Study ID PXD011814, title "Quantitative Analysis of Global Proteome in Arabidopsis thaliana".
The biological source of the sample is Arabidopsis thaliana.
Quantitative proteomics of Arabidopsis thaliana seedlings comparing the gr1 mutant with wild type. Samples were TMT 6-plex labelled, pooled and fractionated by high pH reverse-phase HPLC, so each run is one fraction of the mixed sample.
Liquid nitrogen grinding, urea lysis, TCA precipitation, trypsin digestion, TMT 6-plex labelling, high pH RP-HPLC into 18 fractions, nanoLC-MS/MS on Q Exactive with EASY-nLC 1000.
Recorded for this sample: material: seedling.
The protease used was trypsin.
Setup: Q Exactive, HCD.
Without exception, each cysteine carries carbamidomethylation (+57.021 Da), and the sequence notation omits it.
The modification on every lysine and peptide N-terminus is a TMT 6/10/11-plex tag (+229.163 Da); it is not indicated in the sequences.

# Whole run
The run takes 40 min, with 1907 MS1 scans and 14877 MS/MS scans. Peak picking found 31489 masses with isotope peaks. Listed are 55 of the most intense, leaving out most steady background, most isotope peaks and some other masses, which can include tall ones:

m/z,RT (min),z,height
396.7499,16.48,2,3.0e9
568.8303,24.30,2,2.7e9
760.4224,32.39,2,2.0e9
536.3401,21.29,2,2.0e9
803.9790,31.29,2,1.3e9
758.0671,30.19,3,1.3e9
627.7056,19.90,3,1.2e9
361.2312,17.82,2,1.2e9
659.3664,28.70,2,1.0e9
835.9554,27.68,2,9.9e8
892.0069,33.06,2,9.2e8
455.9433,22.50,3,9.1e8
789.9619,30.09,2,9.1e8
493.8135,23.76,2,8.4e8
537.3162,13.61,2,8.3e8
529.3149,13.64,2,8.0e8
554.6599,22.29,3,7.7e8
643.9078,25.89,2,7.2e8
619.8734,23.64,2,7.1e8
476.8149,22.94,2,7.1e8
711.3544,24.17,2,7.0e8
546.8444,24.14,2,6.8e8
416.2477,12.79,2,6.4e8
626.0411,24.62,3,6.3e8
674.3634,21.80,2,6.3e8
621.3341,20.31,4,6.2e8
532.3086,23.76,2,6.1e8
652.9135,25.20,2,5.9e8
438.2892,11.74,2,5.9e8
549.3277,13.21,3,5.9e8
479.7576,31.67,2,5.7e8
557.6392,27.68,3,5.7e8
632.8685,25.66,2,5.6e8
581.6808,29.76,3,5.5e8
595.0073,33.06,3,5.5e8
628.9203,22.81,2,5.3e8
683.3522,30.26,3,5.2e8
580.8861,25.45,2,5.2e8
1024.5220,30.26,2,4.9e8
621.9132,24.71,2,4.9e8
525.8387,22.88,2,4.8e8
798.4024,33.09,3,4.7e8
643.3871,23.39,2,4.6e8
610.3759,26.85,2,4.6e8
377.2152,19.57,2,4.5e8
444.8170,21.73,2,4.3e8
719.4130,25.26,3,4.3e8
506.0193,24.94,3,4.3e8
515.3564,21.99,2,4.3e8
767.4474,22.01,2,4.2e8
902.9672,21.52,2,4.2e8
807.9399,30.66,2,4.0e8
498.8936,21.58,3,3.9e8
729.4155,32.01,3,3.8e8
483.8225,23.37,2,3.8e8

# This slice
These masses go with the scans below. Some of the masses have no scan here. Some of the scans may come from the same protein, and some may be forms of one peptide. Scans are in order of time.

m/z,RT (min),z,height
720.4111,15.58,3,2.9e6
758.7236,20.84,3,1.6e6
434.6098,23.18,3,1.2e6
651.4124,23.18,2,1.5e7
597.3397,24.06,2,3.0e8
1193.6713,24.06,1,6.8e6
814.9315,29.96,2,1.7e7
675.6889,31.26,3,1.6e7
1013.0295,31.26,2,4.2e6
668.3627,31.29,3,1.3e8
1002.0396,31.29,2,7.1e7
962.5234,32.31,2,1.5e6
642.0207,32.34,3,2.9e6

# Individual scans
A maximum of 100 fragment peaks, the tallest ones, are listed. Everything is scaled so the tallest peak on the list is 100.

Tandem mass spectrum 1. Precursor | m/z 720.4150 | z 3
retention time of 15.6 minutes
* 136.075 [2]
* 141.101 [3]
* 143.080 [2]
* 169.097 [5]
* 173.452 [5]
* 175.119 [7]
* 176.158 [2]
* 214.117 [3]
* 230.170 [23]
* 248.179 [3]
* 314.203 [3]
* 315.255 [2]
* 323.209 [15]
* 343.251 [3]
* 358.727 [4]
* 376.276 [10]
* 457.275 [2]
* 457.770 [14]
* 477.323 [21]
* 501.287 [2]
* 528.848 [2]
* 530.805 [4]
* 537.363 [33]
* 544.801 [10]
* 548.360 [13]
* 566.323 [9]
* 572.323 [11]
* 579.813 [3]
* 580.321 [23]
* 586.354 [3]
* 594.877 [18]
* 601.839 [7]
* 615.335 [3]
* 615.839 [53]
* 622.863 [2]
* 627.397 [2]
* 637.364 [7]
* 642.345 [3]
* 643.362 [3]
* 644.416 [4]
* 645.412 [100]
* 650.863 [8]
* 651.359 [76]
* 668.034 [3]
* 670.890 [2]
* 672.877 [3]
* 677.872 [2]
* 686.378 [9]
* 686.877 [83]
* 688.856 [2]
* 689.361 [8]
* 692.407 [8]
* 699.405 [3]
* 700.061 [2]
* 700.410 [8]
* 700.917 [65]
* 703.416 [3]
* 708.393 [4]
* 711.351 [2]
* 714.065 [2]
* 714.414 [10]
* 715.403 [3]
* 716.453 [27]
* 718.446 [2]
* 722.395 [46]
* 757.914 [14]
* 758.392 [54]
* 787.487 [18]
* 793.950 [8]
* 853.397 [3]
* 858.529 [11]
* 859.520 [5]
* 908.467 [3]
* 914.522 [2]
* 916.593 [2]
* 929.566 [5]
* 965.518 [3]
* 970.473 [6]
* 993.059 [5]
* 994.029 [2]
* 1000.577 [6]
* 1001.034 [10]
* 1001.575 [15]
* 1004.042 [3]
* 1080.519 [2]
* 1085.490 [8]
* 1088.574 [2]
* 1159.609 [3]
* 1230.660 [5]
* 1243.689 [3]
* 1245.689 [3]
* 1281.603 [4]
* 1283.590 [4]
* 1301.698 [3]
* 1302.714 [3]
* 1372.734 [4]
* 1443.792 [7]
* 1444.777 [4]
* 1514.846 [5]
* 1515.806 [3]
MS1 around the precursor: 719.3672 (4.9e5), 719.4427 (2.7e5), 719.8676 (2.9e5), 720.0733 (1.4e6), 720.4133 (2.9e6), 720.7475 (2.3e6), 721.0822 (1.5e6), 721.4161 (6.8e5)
Matches:
- LNDADPDDKPSKR via the M+1 peak	90%
Labelled peaks: [(175.119, "y1"), (537.363, "y5^2"), (594.877, "y6^2"), (700.917, "y8^2"), (793.950, "y10^2"), (343.251, "b1"), (572.323, "b3"), (643.362, "b4"), (758.392, "b5"), (970.473, "b7"), (1085.490, "b8"), (528.848, "y5-17^2"), (692.407, "y8-17^2"), (315.255, "a1"), (714.065, "precursor-18^3"), (230.170, "whole tag")]

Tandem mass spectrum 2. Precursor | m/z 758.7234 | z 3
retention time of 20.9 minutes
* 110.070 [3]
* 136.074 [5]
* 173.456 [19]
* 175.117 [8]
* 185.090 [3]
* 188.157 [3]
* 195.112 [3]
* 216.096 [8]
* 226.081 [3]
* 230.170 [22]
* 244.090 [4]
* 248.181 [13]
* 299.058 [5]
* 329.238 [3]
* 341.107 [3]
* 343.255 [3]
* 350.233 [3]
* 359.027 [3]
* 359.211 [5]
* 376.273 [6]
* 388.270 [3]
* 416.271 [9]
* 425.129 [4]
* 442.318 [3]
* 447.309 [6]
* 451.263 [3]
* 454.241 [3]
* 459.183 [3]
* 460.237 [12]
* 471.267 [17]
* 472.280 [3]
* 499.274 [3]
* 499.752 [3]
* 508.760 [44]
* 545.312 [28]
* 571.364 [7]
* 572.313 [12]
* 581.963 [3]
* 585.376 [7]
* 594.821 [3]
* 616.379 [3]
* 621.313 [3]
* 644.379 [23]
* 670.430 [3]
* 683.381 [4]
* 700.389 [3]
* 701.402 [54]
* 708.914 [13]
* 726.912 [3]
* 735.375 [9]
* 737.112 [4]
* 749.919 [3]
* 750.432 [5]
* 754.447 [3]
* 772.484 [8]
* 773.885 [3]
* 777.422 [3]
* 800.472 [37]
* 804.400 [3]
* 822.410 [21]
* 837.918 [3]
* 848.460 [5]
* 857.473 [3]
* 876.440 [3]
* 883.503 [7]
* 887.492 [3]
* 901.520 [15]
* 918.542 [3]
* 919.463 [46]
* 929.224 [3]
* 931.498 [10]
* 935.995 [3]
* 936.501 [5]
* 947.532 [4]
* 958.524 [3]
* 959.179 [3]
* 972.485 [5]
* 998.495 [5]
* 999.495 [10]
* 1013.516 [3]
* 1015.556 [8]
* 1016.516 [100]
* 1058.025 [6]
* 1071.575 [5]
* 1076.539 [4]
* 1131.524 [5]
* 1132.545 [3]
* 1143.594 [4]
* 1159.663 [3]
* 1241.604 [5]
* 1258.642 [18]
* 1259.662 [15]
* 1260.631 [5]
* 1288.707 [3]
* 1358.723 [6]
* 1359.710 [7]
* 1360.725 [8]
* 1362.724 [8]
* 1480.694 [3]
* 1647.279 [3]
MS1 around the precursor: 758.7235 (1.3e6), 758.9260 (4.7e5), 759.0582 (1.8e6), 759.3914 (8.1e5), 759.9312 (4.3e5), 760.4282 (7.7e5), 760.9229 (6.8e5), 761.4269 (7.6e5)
Matches:
- SVEVGVTNQDPPSYTPQAR	99%
Labelled peaks: [(175.117, "y1"), (471.267, "y4"), (572.313, "y5"), (735.375, "y6"), (822.410, "y7"), (919.463, "y8"), (460.237, "y8^2"), (1016.516, "y9"), (508.760, "y9^2"), (1131.524, "y10"), (416.271, "b2"), (545.312, "b3"), (644.379, "b4"), (701.402, "b5"), (800.472, "b6"), (901.520, "b7"), (1015.556, "b8"), (1258.642, "b10"), (454.241, "y4-17"), (804.400, "y7-18"), (998.495, "y9-18"), (999.495, "y9-17"), (499.752, "y9-18^2"), (683.381, "b5-18"), (883.503, "b7-18"), (1241.604, "b10-17"), (388.270, "a2"), (185.090, "int. PS"), (195.112, "int. PP"), (216.096, "int. TN"), (244.090, "int. QD"), (459.183, "int. TNQD"), (136.074, "imm. Y"), (230.170, "whole tag")]

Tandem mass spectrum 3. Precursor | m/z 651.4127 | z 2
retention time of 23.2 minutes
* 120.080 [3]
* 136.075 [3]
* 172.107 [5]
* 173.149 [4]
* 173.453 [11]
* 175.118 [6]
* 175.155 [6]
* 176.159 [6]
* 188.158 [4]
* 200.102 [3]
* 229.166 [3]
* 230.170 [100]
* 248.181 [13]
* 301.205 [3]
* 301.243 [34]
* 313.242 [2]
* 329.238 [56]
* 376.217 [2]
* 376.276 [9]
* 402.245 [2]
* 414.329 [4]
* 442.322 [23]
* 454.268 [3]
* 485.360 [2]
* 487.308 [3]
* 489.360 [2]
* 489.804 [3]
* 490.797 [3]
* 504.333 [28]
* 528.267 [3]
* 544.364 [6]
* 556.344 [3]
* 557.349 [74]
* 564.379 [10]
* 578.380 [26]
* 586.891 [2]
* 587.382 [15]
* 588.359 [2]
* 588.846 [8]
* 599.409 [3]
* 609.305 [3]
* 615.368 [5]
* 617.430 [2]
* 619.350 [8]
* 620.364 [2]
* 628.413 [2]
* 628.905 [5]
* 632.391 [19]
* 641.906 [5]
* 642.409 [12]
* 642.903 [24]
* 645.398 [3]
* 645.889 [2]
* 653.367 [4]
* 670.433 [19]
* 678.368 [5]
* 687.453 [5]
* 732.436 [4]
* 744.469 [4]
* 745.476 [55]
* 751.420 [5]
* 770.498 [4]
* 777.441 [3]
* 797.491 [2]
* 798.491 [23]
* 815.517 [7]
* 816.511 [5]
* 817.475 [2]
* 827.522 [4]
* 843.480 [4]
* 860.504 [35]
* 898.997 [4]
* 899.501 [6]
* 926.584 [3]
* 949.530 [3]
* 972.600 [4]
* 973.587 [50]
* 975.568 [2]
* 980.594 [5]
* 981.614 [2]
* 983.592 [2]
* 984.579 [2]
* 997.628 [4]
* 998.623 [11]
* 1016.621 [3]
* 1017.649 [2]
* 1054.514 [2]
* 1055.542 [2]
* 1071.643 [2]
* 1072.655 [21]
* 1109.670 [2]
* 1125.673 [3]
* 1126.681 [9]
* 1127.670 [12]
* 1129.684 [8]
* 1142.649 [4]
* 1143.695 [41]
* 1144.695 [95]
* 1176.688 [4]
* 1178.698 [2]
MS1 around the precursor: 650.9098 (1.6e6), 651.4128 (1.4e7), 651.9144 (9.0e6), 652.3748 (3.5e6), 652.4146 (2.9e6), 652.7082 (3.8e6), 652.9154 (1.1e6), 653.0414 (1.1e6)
Matches:
- VIDLQKQ	99%
Labelled peaks: [(504.333, "y2"), (632.391, "y3"), (745.476, "y4"), (860.504, "y5"), (973.587, "y6"), (329.238, "b1"), (442.322, "b2"), (557.349, "b3"), (670.433, "b4"), (798.491, "b5"), (578.380, "b6^2"), (487.308, "y2-17"), (615.368, "y3-17"), (843.480, "y5-17"), (301.243, "a1"), (414.329, "a2"), (770.498, "a5"), (642.409, "precursor-18^2"), (642.903, "precursor-17^2"), (599.409, "int. LQK"), (230.170, "whole tag")]

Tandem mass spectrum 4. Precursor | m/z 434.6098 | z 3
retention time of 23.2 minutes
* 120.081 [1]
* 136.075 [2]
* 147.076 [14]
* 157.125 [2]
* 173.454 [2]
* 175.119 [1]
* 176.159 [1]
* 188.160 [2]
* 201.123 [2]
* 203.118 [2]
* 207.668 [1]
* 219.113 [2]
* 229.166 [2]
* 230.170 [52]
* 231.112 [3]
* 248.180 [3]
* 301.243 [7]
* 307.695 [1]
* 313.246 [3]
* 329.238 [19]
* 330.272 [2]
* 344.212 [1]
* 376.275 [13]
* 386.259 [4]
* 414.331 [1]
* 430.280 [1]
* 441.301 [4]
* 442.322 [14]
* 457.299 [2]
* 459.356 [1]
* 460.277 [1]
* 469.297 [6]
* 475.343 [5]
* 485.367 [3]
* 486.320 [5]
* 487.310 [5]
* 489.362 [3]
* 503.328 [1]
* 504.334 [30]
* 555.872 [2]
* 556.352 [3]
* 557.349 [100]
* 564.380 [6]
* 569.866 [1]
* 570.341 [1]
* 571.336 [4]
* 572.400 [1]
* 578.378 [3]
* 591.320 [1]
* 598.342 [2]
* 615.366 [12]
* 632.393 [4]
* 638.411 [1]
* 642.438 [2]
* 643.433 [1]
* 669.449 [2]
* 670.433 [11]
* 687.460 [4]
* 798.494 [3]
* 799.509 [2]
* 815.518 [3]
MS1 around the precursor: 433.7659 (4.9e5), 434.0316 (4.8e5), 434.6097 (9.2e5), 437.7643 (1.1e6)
Same neutral mass as scan 3, at another charge and at about the same time. Recurring here: that scan's b1, b2, b3, b4, b5, b6^2, y2 and y3.
Matches:
- VIDLQKQ	98%
Labelled peaks: [(147.076, "y1"), (504.334, "y2"), (632.393, "y3"), (329.238, "b1"), (442.322, "b2"), (557.349, "b3"), (670.433, "b4"), (798.494, "b5"), (578.378, "b6^2"), (486.320, "y2-18"), (487.310, "y2-17"), (615.366, "y3-17"), (569.866, "b6-17^2"), (301.243, "a1"), (414.331, "a2"), (642.438, "a4"), (230.170, "whole tag")]

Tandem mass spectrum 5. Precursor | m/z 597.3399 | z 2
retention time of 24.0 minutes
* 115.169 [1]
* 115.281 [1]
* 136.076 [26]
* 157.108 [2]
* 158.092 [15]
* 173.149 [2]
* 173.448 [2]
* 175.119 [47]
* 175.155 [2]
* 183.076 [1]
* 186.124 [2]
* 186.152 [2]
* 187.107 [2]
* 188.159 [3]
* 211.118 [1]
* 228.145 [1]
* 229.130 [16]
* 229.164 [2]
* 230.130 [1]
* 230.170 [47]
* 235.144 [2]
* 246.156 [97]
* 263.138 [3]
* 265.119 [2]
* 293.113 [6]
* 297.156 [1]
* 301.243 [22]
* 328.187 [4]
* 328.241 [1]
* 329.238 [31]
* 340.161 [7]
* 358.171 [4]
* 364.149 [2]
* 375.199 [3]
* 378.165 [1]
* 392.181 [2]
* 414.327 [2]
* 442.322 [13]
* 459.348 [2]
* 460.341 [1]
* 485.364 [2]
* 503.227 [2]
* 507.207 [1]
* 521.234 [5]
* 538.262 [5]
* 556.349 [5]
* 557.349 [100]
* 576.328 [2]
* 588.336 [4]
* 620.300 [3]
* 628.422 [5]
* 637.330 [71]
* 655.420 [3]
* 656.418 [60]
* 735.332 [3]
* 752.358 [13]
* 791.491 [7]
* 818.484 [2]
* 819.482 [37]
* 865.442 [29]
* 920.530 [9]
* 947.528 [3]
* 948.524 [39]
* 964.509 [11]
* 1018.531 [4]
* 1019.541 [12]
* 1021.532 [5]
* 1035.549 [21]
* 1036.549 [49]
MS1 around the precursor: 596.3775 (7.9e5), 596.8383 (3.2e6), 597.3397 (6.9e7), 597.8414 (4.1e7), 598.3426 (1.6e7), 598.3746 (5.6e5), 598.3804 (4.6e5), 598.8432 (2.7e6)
Matches:
- VLDVYEAR	99%
Labelled peaks: [(175.119, "y1"), (246.156, "y2"), (375.199, "y3"), (538.262, "y4"), (637.330, "y5"), (752.358, "y6"), (865.442, "y7"), (329.238, "b1"), (442.322, "b2"), (557.349, "b3"), (656.418, "b4"), (819.482, "b5"), (948.524, "b6"), (157.108, "y1-18"), (158.092, "y1-17"), (228.145, "y2-18"), (229.130, "y2-17"), (358.171, "y3-17"), (521.234, "y4-17"), (620.300, "y5-17"), (735.332, "y6-17"), (301.243, "a1"), (414.327, "a2"), (628.422, "a4"), (791.491, "a5"), (920.530, "a6"), (588.336, "precursor-18^2"), (235.144, "int. VY-28"), (263.138, "int. VY"), (265.119, "int. YE-28"), (293.113, "int. YE"), (328.187, "int. LDV"), (364.149, "int. YEA"), (378.165, "int. DVY"), (392.181, "int. VYE"), (507.207, "int. DVYE"), (136.076, "imm. Y"), (230.170, "whole tag")]

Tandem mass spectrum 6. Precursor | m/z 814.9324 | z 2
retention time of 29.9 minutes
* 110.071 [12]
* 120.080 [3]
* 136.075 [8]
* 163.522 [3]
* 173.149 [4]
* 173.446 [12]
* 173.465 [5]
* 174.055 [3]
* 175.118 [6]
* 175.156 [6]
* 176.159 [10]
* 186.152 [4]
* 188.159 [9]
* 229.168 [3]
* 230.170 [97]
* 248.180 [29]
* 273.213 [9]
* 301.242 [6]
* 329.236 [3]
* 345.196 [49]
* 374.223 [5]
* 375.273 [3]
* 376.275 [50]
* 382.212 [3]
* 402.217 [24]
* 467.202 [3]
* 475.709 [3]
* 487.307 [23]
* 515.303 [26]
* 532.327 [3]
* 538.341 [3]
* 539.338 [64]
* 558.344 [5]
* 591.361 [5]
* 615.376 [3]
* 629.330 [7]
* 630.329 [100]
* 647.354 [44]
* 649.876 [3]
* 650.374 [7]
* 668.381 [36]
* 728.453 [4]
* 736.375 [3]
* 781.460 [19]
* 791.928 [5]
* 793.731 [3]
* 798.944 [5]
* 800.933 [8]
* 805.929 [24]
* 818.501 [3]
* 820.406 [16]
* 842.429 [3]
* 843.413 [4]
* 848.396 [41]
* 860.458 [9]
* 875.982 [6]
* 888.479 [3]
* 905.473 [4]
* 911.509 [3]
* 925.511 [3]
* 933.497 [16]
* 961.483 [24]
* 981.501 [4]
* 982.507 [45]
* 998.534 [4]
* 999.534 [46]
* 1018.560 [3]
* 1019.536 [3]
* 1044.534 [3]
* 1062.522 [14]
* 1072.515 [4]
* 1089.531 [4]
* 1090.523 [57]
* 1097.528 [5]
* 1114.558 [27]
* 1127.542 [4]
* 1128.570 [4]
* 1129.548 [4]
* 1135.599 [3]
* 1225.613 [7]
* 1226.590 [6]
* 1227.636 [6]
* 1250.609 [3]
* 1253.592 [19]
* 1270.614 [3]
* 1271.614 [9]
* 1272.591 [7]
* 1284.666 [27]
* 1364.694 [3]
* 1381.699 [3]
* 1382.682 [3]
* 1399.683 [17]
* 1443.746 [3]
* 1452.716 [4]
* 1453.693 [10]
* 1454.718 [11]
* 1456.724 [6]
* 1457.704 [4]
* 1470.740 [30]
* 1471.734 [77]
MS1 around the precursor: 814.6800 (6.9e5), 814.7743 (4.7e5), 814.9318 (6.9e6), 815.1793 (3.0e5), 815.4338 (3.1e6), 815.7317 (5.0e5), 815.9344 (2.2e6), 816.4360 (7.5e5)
Matches:
- DGIDEFM[Oxidation]SLK	35%
Labelled peaks: [(376.275, "y1"), (999.534, "y6"), (1114.558, "y7"), (1227.636, "y8"), (1284.666, "y9"), (345.196, "b1"), (402.217, "b2"), (515.303, "b3"), (630.329, "b4"), (1253.592, "b9"), (982.507, "y6-17"), (1097.528, "y7-17"), (374.223, "a2"), (487.307, "a3"), (805.929, "precursor-18^2"), (120.080, "imm. F"), (230.170, "whole tag")]

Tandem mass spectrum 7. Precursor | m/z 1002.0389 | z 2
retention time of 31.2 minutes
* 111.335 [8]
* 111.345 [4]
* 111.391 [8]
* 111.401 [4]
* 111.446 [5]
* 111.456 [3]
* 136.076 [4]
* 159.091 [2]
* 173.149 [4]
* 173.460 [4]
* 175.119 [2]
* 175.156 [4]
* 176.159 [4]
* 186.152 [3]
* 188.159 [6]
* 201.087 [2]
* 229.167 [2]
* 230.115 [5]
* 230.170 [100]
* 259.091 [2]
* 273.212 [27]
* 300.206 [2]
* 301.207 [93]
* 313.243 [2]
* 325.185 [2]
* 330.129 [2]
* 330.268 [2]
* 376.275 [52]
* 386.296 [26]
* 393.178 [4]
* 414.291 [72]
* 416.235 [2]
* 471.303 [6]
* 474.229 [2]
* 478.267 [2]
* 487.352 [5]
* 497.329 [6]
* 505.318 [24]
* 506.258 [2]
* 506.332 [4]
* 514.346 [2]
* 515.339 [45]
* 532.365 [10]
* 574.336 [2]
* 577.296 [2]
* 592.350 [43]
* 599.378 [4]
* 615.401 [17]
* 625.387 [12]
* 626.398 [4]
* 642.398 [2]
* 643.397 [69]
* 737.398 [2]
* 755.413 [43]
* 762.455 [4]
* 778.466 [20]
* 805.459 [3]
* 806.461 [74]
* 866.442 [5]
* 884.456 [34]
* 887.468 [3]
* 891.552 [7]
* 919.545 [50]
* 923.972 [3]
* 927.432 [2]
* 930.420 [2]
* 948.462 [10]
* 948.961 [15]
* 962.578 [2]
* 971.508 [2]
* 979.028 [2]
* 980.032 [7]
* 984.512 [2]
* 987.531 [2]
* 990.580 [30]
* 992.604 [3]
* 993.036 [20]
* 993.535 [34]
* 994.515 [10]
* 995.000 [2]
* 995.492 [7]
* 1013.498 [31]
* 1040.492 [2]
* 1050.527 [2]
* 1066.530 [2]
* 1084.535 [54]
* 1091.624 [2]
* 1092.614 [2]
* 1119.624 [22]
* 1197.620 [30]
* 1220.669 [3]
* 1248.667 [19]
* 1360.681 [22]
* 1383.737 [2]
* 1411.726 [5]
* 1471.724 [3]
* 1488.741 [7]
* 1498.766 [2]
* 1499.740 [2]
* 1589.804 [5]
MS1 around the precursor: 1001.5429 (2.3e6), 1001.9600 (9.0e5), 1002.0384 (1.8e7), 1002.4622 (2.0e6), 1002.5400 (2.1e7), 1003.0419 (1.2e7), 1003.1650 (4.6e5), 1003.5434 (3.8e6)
Matches:
- AITQYLAEEYSEK	99%
Labelled peaks: [(376.275, "y1"), (505.318, "y2"), (592.350, "y3"), (755.413, "y4"), (884.456, "y5"), (1013.498, "y6"), (1084.535, "y7"), (1197.620, "y8"), (1360.681, "y9"), (1488.741, "y10"), (301.207, "b1"), (414.291, "b2"), (515.339, "b3"), (643.397, "b4"), (806.461, "b5"), (919.545, "b6"), (990.580, "b7"), (1119.624, "b8"), (1248.667, "b9"), (1411.726, "b10"), (1498.766, "b11"), (574.336, "y3-18"), (737.398, "y4-18"), (866.442, "y5-18"), (995.492, "y6-18"), (1066.530, "y7-18"), (1471.724, "y10-17"), (497.329, "b3-18"), (625.387, "b4-18"), (273.212, "a1"), (386.296, "a2"), (615.401, "a4"), (778.466, "a5"), (891.552, "a6"), (1091.624, "a8"), (1220.669, "a9"), (1383.737, "a10"), (993.036, "precursor-18^2"), (993.535, "precursor-17^2"), (201.087, "int. AE"), (230.115, "int. TQ"), (259.091, "int. EE"), (330.129, "int. AEE"), (393.178, "int. TQY"), (506.258, "int. ITQY"), (136.076, "imm. Y"), (230.170, "whole tag")]

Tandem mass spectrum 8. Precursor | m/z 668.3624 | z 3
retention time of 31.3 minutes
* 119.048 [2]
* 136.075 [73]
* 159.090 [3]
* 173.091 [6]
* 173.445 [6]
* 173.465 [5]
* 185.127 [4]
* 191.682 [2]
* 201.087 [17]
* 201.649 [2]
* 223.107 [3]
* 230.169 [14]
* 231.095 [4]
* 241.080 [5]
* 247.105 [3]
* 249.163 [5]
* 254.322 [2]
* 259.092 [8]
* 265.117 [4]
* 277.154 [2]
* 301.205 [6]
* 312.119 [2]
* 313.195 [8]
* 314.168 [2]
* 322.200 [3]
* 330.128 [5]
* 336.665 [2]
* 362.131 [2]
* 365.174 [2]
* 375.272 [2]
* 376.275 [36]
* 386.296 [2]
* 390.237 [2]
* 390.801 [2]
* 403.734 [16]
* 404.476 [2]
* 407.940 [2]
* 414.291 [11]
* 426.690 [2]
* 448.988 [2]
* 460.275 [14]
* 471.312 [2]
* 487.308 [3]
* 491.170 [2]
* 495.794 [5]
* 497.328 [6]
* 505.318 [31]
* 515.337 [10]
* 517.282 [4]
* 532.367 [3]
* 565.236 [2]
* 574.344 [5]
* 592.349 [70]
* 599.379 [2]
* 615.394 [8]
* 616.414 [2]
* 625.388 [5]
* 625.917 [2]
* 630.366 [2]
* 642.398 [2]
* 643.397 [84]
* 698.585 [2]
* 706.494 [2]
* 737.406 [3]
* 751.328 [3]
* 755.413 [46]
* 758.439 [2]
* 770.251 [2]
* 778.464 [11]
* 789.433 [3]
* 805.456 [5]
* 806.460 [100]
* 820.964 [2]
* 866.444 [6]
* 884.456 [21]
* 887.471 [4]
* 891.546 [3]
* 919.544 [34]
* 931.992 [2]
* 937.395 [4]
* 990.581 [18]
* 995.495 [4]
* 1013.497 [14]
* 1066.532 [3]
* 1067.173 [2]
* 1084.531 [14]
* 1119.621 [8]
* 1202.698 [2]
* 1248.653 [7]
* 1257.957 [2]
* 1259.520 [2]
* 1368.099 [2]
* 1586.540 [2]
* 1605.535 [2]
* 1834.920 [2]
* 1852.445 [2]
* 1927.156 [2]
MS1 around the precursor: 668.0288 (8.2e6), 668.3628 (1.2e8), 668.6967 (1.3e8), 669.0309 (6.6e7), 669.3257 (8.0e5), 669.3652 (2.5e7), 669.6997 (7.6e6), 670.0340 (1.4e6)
Same neutral mass as scan 7, in a different charge state and at about the same time. Recurring here: that scan's b8, y1, y2, y3, y4, y5, y6 and y7.
Matches:
- AITQYLAEEYSEK	99%
Labelled peaks: [(376.275, "y1"), (505.318, "y2"), (592.349, "y3"), (755.413, "y4"), (884.456, "y5"), (1013.497, "y6"), (1084.531, "y7"), (301.205, "b1"), (414.291, "b2"), (515.337, "b3"), (643.397, "b4"), (806.460, "b5"), (919.544, "b6"), (990.581, "b7"), (1119.621, "b8"), (487.308, "y2-18"), (574.344, "y3-18"), (737.406, "y4-18"), (866.444, "y5-18"), (995.495, "y6-18"), (1066.532, "y7-18"), (497.328, "b3-18"), (625.388, "b4-18"), (789.433, "b5-17"), (386.296, "a2"), (778.464, "a5"), (891.546, "a6"), (173.091, "int. AE-28"), (185.127, "int. LA"), (201.087, "int. AE"), (231.095, "int. EE-28"), (241.080, "int. EE-18"), (259.092, "int. EE"), (277.154, "int. YL"), (312.119, "int. AEE-18"), (314.168, "int. LAE"), (330.128, "int. AEE"), (136.075, "imm. Y"), (230.169, "whole tag")]

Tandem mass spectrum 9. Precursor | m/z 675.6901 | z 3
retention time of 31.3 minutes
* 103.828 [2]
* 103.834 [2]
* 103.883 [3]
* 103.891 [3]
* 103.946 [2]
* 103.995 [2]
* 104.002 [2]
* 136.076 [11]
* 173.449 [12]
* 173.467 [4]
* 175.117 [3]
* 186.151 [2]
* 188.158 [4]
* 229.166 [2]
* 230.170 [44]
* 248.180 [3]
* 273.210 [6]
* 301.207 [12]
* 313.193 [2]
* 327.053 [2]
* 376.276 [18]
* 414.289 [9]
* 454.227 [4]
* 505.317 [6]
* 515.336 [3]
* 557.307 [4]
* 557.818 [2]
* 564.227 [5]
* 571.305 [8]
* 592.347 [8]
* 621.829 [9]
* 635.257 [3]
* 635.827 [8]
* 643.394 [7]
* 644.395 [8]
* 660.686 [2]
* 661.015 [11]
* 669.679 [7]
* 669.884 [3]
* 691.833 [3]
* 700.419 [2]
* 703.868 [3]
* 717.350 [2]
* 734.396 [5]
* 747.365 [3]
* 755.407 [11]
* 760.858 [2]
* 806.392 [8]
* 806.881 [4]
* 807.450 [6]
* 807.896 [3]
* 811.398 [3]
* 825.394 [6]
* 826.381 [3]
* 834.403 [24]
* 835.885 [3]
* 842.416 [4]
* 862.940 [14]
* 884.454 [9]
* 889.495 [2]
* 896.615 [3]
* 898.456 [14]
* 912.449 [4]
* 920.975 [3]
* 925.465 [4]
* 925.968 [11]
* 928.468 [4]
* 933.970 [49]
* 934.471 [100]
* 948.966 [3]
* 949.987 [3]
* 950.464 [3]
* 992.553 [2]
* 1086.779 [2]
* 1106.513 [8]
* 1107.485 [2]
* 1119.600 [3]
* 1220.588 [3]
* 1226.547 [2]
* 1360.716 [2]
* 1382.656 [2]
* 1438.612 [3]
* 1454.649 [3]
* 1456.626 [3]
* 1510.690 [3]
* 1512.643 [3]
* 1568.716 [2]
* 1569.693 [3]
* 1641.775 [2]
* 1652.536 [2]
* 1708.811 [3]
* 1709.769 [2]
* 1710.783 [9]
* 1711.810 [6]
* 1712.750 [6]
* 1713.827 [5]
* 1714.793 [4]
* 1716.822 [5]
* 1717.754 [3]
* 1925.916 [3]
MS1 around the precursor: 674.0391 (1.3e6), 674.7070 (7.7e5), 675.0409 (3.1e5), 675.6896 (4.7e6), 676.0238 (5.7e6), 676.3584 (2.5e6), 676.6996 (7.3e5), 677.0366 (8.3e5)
Relative to scan 8, the neutral mass is about 21.98 Da heavier. Shared peaks include that scan's b2, b3, b4, y1, y2, y3, y4 and y5. Moved by the same mass: scan 8's y7 to 1106.513.
Matches:
- AITQYLAEEYSEK + a sodium ion in place of a proton (+21.982 Da) (site open)	90%
Labelled peaks: [(376.276, "y1"), (505.317, "y2"), (592.347, "y3"), (755.407, "y4"), (884.454, "y5"), (1106.513, "y7"), (1382.656, "y9"), (691.833, "y9^2"), (806.392, "y11^2"), (862.940, "y12^2"), (301.207, "b1"), (414.289, "b2"), (515.336, "b3"), (643.394, "b4"), (273.210, "a1"), (669.679, "precursor-18^3"), (136.076, "imm. Y"), (230.170, "whole tag")]

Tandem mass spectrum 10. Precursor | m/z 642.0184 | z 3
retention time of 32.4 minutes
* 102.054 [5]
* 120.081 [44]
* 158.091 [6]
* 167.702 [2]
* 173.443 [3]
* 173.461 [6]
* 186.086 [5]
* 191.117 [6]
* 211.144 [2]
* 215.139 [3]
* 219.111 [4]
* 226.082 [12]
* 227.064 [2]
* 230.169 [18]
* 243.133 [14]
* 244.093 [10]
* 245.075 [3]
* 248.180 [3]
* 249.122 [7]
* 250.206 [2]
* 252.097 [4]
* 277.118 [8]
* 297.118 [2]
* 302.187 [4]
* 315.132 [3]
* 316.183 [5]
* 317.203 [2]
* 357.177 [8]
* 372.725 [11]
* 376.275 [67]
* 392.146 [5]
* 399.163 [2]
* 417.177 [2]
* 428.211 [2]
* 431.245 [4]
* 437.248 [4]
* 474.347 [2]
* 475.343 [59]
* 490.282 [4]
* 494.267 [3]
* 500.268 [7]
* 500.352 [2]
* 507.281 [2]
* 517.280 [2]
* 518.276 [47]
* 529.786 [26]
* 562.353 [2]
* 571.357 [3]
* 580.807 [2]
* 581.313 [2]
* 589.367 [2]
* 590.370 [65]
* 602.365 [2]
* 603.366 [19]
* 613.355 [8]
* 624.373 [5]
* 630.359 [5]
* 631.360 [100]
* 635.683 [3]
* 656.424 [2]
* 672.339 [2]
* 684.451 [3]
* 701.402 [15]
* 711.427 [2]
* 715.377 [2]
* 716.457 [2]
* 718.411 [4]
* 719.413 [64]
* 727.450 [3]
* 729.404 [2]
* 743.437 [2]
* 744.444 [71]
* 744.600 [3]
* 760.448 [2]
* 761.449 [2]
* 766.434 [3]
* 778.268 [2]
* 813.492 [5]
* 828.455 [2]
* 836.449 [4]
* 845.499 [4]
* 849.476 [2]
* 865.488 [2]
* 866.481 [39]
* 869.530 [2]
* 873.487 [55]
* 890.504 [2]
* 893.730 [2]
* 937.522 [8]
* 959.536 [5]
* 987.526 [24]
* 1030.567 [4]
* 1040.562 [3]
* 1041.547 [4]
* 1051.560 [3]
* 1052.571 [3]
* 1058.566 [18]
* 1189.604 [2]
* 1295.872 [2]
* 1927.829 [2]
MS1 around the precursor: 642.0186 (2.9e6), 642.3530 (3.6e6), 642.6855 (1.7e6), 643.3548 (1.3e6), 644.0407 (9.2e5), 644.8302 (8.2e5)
Matches:
- SNSILENAFEDVK	99%
Labelled peaks: [(376.275, "y1"), (475.343, "y2"), (590.370, "y3"), (719.413, "y4"), (866.481, "y5"), (937.522, "y6"), (1051.560, "y7"), (317.203, "b1"), (431.245, "b2"), (518.276, "b3"), (631.360, "b4"), (744.444, "b5"), (873.487, "b6"), (987.526, "b7"), (1058.566, "b8"), (701.402, "y4-18"), (517.280, "y7-18^2"), (500.268, "b3-18"), (613.355, "b4-18"), (1040.562, "b8-18"), (1041.547, "b8-17"), (490.282, "a3"), (603.366, "a4"), (959.536, "a7"), (1030.567, "a8"), (158.091, "int. NA-28"), (186.086, "int. NA"), (191.117, "int. AF-28"), (215.139, "int. LE-28"), (219.111, "int. AF"), (226.082, "int. EN-18"), (227.064, "int. ED-18"), (243.133, "int. LE"), (244.093, "int. EN"), (245.075, "int. ED"), (249.122, "int. FE-28"), (277.118, "int. FE"), (297.118, "int. ENA-18"), (315.132, "int. ENA"), (357.177, "int. LEN"), (392.146, "int. FED"), (428.211, "int. LENA"), (102.054, "imm. E"), (120.081, "imm. F"), (230.169, "whole tag"), (1052.571, "y7+i")]

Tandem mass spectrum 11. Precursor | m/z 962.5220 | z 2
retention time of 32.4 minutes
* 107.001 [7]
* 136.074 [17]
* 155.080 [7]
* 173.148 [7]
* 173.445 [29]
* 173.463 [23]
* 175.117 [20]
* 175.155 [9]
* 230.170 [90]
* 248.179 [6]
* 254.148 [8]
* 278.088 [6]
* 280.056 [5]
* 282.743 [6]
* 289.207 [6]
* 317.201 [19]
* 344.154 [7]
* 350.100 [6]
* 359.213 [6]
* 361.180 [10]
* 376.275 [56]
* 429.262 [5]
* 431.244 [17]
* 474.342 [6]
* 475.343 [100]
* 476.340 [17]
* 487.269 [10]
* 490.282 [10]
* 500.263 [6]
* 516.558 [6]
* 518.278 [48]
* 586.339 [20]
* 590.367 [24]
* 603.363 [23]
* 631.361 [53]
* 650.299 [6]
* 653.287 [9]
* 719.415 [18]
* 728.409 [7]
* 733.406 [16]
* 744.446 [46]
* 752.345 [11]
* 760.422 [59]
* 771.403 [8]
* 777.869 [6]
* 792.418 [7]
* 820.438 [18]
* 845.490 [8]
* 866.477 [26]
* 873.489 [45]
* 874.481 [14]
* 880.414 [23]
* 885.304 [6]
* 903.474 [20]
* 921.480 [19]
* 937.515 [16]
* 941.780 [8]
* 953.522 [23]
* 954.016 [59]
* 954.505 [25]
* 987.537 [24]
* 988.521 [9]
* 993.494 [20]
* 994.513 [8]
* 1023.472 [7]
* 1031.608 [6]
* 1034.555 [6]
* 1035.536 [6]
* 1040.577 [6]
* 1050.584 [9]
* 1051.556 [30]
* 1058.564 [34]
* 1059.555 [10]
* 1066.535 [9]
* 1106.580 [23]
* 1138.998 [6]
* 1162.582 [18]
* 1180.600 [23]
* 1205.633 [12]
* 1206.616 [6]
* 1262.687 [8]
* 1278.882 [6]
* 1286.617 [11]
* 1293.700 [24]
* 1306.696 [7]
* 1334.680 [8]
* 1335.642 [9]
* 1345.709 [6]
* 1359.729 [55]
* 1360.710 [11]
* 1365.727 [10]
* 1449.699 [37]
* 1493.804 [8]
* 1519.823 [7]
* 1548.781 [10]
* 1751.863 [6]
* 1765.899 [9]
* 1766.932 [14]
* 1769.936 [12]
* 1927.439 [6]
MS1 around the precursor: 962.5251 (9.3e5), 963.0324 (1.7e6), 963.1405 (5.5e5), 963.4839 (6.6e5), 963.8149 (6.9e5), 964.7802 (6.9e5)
The same neutral mass as scan 10, at another charge and at about the same time. The peaks in common include scan 10's b8, y1, y2, y3, y4, y5, y6 and y7.
Matches:
- SNSILENAFEDVK	99%
Labelled peaks: [(376.275, "y1"), (475.343, "y2"), (590.367, "y3"), (719.415, "y4"), (866.477, "y5"), (937.515, "y6"), (1051.556, "y7"), (1180.600, "y8"), (1293.700, "y9"), (1493.804, "y11"), (317.201, "b1"), (431.244, "b2"), (518.278, "b3"), (631.361, "b4"), (744.446, "b5"), (873.489, "b6"), (987.537, "b7"), (1058.564, "b8"), (1205.633, "b9"), (1334.680, "b10"), (1449.699, "b11"), (1548.781, "b12"), (1162.582, "y8-18"), (500.263, "b3-18"), (289.207, "a1"), (490.282, "a3"), (603.363, "a4"), (845.490, "a6"), (953.522, "precursor-18^2"), (954.016, "precursor-17^2"), (230.170, "whole tag")]
Looks chimeric with: EQVFSTYSDNQPGVLIQVYEGER [z=3] - y1 175.117, y3 361.180, b2 487.269, b3 586.339, y5 653.287, b4 733.406, b5 820.438, y7 880.414, y8 993.494, y9 1106.580, b9 1286.617, y12 1359.729

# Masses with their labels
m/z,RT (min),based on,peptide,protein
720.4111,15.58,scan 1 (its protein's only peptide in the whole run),LNDADPDDKPSKR via the M+1 peak,hypothetical protein (A0A7G2EPN7) (rests on one peptide)
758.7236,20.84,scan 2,SVEVGVTNQDPPSYTPQAR,CPK9
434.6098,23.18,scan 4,VIDLQKQ,GSTF8
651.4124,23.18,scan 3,VIDLQKQ,GSTF8
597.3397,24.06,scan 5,VLDVYEAR,GSTF8 (or a close relative)
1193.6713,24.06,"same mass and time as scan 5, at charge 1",VLDVYEAR,GSTF8 (or a close relative)
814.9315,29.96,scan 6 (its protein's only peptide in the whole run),DGIDEFM[Oxidation]SLK (only a guess),"CDA6, if the peptide is right (rests on one peptide)"
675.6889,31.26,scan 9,AITQYLAEEYSEK with a sodium ion in place of a proton (+21.982 Da); the site is not settled,GSTF8
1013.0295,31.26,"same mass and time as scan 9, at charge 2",AITQYLAEEYSEK + a sodium ion in place of a proton (+21.982 Da) (site open),GSTF8
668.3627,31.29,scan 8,AITQYLAEEYSEK,GSTF8
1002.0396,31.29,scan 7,AITQYLAEEYSEK,GSTF8
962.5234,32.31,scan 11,SNSILENAFEDVK,CPK9
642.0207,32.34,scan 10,SNSILENAFEDVK,CPK9

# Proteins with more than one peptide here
- Scans 2, 10 and 11: 2 peptides of Calcium-dependent protein kinase 9 (CPK9, Q38868). These scans cover residues 23-41 and 76-88 of its 541 residues.
- Scans 3, 4, 5, 7, 8 and 9: 3 peptides of Glutathione S-transferase F8, chloroplastic (GSTF8, Q96266). These scans cover residues 118-130, 193-200 and 257-263 of its 263 residues. 1 of the peptides could also come from a close relative.